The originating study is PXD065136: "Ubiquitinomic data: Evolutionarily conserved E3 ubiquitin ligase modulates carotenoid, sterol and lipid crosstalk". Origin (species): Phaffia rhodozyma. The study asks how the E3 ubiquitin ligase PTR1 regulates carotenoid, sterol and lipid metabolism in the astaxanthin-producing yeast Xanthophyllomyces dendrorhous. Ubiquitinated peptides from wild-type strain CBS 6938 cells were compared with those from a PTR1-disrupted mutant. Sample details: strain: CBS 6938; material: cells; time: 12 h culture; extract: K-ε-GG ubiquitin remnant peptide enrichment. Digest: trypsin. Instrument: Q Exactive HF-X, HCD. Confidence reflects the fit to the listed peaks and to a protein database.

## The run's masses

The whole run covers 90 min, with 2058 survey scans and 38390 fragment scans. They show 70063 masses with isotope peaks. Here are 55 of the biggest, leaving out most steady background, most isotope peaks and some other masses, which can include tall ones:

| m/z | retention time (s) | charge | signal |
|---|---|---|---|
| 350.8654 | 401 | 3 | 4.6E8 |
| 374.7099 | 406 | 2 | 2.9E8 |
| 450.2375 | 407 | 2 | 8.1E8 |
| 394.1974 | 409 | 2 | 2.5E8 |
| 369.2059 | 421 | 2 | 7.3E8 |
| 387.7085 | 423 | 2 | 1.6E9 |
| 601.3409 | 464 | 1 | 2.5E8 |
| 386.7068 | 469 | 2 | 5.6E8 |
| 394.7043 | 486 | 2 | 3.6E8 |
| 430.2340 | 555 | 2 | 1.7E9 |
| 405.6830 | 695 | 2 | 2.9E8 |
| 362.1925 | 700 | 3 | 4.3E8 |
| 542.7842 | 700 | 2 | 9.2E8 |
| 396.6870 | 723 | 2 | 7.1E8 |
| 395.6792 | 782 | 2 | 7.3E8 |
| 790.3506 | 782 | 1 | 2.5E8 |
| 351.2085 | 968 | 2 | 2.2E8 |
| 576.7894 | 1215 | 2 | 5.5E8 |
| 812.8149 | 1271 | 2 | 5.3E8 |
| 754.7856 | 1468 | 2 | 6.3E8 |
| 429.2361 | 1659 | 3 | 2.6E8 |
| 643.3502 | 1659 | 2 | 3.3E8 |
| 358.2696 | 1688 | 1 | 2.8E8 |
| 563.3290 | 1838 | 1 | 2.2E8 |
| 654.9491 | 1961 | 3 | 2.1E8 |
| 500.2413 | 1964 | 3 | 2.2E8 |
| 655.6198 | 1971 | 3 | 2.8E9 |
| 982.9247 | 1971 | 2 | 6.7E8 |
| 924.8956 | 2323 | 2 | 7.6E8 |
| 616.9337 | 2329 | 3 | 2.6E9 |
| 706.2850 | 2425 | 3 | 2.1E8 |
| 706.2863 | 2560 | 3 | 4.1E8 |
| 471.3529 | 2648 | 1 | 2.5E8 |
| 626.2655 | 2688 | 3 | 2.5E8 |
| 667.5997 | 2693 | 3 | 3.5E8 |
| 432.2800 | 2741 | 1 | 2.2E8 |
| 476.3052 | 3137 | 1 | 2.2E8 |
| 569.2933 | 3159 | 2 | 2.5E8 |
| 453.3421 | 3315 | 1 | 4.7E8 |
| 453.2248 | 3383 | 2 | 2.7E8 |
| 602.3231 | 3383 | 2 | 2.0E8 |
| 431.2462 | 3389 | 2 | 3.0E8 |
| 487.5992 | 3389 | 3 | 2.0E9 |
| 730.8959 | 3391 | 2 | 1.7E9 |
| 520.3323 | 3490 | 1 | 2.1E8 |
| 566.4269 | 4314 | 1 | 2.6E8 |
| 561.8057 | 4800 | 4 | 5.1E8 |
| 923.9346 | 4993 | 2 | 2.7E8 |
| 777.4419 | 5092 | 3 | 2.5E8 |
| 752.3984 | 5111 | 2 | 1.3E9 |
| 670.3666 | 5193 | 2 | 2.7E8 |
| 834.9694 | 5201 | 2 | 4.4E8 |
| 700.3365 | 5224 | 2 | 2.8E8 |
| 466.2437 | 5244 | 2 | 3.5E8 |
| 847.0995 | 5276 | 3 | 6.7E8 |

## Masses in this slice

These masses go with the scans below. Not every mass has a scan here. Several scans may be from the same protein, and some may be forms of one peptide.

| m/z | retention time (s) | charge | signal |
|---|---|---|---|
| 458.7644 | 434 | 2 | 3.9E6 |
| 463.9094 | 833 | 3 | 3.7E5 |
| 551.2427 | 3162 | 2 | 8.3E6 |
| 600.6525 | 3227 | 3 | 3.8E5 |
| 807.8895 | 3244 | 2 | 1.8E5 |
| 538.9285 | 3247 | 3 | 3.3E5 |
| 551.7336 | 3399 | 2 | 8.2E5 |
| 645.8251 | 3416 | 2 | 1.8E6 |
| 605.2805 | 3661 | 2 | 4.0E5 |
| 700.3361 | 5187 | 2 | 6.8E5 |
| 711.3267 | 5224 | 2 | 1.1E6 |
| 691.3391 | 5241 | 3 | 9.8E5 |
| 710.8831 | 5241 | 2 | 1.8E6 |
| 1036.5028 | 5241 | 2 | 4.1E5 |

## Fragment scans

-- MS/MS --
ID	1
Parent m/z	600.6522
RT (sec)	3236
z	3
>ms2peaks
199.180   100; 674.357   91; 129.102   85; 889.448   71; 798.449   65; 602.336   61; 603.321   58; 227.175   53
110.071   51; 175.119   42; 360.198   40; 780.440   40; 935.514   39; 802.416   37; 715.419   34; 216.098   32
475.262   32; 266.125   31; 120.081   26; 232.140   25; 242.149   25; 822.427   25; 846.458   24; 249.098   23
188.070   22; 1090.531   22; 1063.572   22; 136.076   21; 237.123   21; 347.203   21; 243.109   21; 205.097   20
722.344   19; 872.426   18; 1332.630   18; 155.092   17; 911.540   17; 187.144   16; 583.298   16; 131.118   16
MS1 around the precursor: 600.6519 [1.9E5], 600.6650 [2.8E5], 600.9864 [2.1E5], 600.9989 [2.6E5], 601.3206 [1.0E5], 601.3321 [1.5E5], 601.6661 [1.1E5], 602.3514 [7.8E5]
Labelled peaks: 175.119: y1; 232.140: y2; 360.198: y3; 602.336: y4; 715.419: y5; 846.458: y6; 1090.531: y8; 1332.630: y10; 227.175: b2; 199.180: a2
Ranking:
* LLIQNQDEMIK(gg)QGR [confident]
Source protein: ADP/ATP translocase (A0A0F7SX68, Phaffia rhodozyma)

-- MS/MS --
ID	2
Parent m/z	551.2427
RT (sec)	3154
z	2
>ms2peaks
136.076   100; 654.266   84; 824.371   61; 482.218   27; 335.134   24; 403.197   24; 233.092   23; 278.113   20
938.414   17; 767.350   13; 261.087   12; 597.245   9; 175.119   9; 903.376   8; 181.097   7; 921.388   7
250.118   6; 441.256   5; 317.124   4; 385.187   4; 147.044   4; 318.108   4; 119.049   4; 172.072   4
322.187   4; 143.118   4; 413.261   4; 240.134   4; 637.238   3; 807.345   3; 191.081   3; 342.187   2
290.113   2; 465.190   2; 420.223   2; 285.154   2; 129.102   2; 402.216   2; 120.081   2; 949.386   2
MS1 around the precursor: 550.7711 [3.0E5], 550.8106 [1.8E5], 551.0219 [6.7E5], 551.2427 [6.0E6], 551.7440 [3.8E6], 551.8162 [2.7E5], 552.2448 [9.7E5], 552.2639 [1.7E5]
Labelled peaks: 175.119: y1; 322.187: y2; 482.218: y3; 597.245: y4; 654.266: y5; 767.350: y6; 824.371: y7; 938.414: y8; 278.113: b2; 335.134: b3; 465.190: y3-NH3; 637.238: y5-NH3; 807.345: y7-NH3; 921.388: y8-NH3; 261.087: b2-NH3; 317.124: b3-H2O; 318.108: b3-NH3; 250.118: a2; 172.072: int NG; 285.154: int NGL; 120.081: immonium F; 136.076: immonium Y
Ranking:
* YNGLGDC(cam)FR [confident]
Source protein: ADP/ATP translocase (A0A0F7SX68, Phaffia rhodozyma)

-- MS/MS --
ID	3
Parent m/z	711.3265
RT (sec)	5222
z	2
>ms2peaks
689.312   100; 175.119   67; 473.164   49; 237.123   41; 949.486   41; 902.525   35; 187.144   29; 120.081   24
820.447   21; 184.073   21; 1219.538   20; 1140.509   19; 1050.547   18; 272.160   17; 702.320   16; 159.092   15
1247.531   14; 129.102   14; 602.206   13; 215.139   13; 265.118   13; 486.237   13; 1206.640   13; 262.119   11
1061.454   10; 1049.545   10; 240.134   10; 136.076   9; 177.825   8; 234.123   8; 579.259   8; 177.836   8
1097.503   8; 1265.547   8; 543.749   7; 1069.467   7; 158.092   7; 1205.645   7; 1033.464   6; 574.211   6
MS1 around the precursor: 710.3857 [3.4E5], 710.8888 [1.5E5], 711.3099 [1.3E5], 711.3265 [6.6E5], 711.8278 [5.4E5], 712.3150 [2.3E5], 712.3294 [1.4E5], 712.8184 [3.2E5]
Labelled peaks: 175.119: y1; 820.447: y7; 949.486: y8; 543.749: y9++; 265.118: b2; 473.164: b4; 602.206: b5; 1061.454: b10; 1247.531: b11; 158.092: y1-NH3; 1069.467: y9-NH3; 1140.509: y10-NH3; 237.123: a2; 574.211: a5; 1033.464: a10; 1219.538: a11; 702.320: precursor-H2O++; 120.081: immonium F; 136.076: immonium Y; 159.092: immonium W
Ranking:
* TYADEGLAAFWR and a sodium ion in place of a proton (+21.982 Da), position not fixed by the fragments [fairly confident]
Source protein: ADP/ATP translocase (A0A0F7SX68, Phaffia rhodozyma)

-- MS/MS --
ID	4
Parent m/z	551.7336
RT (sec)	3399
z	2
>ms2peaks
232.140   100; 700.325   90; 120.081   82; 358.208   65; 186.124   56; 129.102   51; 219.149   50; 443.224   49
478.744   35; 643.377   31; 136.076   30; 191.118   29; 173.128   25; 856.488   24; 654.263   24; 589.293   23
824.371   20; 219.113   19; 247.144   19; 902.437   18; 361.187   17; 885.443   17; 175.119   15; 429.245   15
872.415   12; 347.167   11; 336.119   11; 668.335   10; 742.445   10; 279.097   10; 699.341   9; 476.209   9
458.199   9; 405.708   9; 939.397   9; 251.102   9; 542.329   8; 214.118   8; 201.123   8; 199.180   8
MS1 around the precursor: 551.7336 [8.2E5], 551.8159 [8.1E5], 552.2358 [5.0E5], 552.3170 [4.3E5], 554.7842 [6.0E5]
Against scan 2, the neutral mass is about 0.98 Da heavier. Shared peaks include that scan's y1, y5 and y7. Moved by the same mass: scan 2's b2 to 279.097, b3 to 336.119, y8 to 939.397.
Labelled peaks: 175.119: y1; 654.263: y5; 824.371: y7; 939.397: y8; 279.097: b2; 336.119: b3; 251.102: a2; 120.081: immonium F; 136.076: immonium Y
Ranking:
* YN(deam)GLGDC(cam)FR [leaning]
Source protein: ADP/ATP translocase (A0A0F7SX68, Phaffia rhodozyma), if the peptide is right

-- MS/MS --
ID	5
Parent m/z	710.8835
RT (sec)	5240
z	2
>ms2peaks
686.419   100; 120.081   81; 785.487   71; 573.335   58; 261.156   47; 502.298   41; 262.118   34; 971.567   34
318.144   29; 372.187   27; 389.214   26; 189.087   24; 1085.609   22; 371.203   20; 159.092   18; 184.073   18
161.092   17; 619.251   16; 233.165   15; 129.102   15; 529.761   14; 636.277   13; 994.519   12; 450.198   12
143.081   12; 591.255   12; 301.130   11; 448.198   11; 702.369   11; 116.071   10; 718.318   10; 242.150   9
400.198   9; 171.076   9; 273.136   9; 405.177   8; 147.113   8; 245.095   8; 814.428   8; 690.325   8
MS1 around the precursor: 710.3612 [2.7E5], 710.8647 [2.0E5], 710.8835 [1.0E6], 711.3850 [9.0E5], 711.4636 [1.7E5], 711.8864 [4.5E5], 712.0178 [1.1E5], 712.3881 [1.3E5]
Labelled peaks: 147.113: y1; 261.156: y2; 389.214: y3; 502.298: y4; 573.335: y5; 686.419: y6; 785.487: y7; 971.567: y8; 1085.609: y9; 189.087: b2; 450.198: b4; 636.277: b5; 129.102: y1-H2O; 371.203: y3-H2O; 372.187: y3-NH3; 171.076: b2-H2O; 318.144: b3-H2O; 619.251: b5-NH3; 718.318: b6-NH3; 161.092: a2; 702.369: precursor-NH3++; 242.150: int LQ; 262.118: int FN; 273.136: int NW-CO; 301.130: int NW; 400.198: int NWV; 448.198: int FNW; 120.081: immonium F; 159.092: immonium W
Ranking:
* STFNWVLALQNK [confident]
Source protein: Neugrin-related (A0A0F7SRH0, Phaffia rhodozyma)

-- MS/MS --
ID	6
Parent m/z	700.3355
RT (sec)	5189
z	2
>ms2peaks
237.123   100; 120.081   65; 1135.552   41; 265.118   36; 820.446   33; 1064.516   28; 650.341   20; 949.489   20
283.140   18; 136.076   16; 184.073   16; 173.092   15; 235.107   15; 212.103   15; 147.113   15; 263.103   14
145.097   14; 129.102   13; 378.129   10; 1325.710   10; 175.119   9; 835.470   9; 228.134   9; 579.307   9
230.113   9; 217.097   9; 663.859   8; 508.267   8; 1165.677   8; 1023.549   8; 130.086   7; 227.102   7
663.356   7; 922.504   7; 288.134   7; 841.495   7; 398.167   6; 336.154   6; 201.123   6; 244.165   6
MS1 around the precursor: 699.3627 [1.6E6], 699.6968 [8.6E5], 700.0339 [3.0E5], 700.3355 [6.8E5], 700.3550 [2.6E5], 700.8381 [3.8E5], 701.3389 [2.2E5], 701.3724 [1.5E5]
Against scan 3, this peptide measures about 21.98 Da lighter. Shared peaks include that scan's b2, y1, y7 and y8.
Labelled peaks: 175.119: y1; 508.267: y3; 579.307: y4; 650.341: y5; 820.446: y7; 949.489: y8; 1064.516: y9; 1135.552: y10; 265.118: b2; 336.154: b3; 237.123: a2; 235.107: int YA; 120.081: immonium F; 136.076: immonium Y
Ranking:
* TYADEGLAAFWR [confident]
Source protein: ADP/ATP translocase (A0A0F7SX68, Phaffia rhodozyma)

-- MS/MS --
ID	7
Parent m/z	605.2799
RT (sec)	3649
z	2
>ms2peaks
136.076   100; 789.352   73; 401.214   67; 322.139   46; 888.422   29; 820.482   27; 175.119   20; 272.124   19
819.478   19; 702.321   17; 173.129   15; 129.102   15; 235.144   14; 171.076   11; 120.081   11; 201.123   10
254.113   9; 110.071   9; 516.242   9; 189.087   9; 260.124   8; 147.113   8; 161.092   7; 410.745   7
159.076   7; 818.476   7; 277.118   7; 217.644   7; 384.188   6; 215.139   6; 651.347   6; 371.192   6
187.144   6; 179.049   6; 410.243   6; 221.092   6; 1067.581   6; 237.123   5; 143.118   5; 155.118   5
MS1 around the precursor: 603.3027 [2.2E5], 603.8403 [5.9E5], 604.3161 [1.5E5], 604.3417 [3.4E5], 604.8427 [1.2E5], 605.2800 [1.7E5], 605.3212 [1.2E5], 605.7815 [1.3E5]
Labelled peaks: 175.119: y1; 401.214: y3; 516.242: y4; 702.321: y5; 789.352: y6; 888.422: y7; 159.076: b2; 322.139: b3; 384.188: y3-NH3; 221.092: int GY; 136.076: immonium Y
Ranking:
* TGYVSWDPER [confident]
Source protein: Zinc finger, C2H2-like (A0A0F7SJN1, Phaffia rhodozyma)

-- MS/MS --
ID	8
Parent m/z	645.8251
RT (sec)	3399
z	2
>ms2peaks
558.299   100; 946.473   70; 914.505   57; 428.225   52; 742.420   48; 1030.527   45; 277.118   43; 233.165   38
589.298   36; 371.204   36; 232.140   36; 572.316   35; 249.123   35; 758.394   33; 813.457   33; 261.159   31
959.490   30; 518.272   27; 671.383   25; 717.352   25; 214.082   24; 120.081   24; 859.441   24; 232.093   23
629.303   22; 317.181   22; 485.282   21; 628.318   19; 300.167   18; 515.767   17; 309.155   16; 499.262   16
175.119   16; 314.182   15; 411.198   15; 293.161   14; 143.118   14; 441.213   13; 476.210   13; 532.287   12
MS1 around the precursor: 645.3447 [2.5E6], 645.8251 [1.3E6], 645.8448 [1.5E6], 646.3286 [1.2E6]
Labelled peaks: 175.119: y1; 485.282: y4; 572.316: y5; 758.394: y6; 859.441: y7; 946.473: y8; 232.093: b3; 371.204: y3-NH3; 214.082: b3-H2O
Ranking:
* SSGISTWSPVNR [confident]
Source protein: Neugrin-related (A0A0F7SRH0, Phaffia rhodozyma)
Likely interfering peptide: EFVTAAIPASQR (2+, m/z 645.34): 277.118: b2; 558.299: y5; 671.383: y6; 742.420: y7; 813.457: y8; 914.505: y9

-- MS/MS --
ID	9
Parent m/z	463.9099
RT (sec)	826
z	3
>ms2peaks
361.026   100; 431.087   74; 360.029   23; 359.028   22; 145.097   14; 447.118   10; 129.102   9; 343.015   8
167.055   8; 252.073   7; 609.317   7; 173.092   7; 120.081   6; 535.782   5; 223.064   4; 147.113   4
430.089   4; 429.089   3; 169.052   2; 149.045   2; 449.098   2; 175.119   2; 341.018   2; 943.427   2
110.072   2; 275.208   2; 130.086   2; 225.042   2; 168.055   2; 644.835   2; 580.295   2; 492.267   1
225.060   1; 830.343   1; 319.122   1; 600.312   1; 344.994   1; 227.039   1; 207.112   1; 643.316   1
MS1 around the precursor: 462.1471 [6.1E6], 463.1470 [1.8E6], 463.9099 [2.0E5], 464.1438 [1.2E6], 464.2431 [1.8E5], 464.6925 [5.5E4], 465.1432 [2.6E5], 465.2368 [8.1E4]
Labelled peaks: nothing assigned
Ranking: no reliable match

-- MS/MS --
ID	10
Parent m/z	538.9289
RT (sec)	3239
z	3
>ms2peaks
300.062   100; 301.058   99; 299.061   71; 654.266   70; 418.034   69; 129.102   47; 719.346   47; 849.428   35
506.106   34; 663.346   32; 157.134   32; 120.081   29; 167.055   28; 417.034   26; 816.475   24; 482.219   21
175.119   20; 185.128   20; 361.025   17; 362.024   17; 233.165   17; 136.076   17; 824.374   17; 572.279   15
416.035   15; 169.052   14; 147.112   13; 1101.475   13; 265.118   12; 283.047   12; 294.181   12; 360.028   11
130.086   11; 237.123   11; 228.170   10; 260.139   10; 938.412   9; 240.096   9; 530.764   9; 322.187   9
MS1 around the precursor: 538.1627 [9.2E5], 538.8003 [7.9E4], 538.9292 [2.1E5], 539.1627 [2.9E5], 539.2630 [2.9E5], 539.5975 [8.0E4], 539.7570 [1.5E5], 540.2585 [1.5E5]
Against scan 2, the neutral mass is about 513.29 Da heavier. Recurring here: scan 2's y1, y2, y3, y5, y7 and y8.
Labelled peaks: 175.119: y1; 322.187: y2; 482.219: y3; 654.266: y5; 824.374: y7; 938.412: y8; 1101.475: y9; 185.128: b2; 157.134: a2; 120.081: immonium F; 136.076: immonium Y
Ranking:
* LASK(gg)YNGLGDC(cam)FR [confident]
Source protein: ADP/ATP translocase (A0A0F7SX68, Phaffia rhodozyma)

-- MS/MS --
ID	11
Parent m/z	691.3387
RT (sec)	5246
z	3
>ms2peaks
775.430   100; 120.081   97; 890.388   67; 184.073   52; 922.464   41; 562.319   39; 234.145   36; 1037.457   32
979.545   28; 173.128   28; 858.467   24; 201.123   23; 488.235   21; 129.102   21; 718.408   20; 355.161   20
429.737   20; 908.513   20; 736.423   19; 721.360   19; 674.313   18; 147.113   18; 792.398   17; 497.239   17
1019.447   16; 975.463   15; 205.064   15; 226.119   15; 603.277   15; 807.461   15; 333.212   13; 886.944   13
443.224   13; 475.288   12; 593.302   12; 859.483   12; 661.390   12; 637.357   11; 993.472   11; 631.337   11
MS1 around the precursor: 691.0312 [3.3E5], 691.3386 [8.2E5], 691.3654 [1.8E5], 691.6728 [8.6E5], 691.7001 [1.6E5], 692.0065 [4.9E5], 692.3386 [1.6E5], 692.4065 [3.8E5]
Labelled peaks: 147.113: y1; 234.145: y2; 333.212: y3; 475.288: y5; 562.319: y6; 661.390: y7; 718.408: y8; 775.430: y9; 922.464: y10; 603.277: b5; 674.313: b6; 890.388: b8; 1037.457: b9; 129.102: y1-H2O; 858.467: y10-CH4SO; 1019.447: b9-H2O; 205.064: int M(ox)G; 226.119: int PQ; 355.161: int PQE; 120.081: immonium F
Ranking:
* TPQEFATDFLM(ox)GGVSAAVSK [confident]
Source protein: ADP/ATP translocase (A0A0F7SX68, Phaffia rhodozyma)

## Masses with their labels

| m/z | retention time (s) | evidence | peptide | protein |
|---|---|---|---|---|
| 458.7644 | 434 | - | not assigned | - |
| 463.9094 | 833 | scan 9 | not assigned | - |
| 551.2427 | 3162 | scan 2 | YNGLGDC(cam)FR | ADP/ATP translocase (A0A0F7SX68) |
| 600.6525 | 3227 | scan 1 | LLIQNQDEMIK(gg)QGR | ADP/ATP translocase (A0A0F7SX68) |
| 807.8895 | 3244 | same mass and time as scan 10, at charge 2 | LASK(gg)YNGLGDC(cam)FR | ADP/ATP translocase (A0A0F7SX68) |
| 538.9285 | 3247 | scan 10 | LASK(gg)YNGLGDC(cam)FR | ADP/ATP translocase (A0A0F7SX68) |
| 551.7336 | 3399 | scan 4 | YN(deam)GLGDC(cam)FR (uncertain) | ADP/ATP translocase (A0A0F7SX68), if the peptide is right |
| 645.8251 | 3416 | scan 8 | SSGISTWSPVNR | Neugrin-related (A0A0F7SRH0) |
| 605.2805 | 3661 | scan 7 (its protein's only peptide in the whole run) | TGYVSWDPER | Zinc finger, C2H2-like (A0A0F7SJN1) (rests on one peptide) |
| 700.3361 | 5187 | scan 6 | TYADEGLAAFWR | ADP/ATP translocase (A0A0F7SX68) |
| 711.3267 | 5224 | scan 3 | TYADEGLAAFWR with a sodium ion in place of a proton (+21.982 Da); the site is not settled | ADP/ATP translocase (A0A0F7SX68) |
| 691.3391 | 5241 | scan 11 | TPQEFATDFLM(ox)GGVSAAVSK | ADP/ATP translocase (A0A0F7SX68) |
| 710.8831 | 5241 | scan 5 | STFNWVLALQNK | Neugrin-related (A0A0F7SRH0) |
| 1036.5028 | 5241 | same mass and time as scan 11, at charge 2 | TPQEFATDFLM(ox)GGVSAAVSK | ADP/ATP translocase (A0A0F7SX68) |

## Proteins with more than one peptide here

- Scans 1, 2, 3, 6, 10 and 11: 5 peptides of ADP/ATP translocase (A0A0F7SX68, Phaffia rhodozyma). These scans cover residues 8-27, 38-64 and 66-77 of its 310 residues. Scan 4 may belong here too.
- Scans 5 and 8: 2 peptides of Neugrin-related (A0A0F7SRH0, Phaffia rhodozyma). These scans cover residues 237-248 and 451-462 of its 466 residues.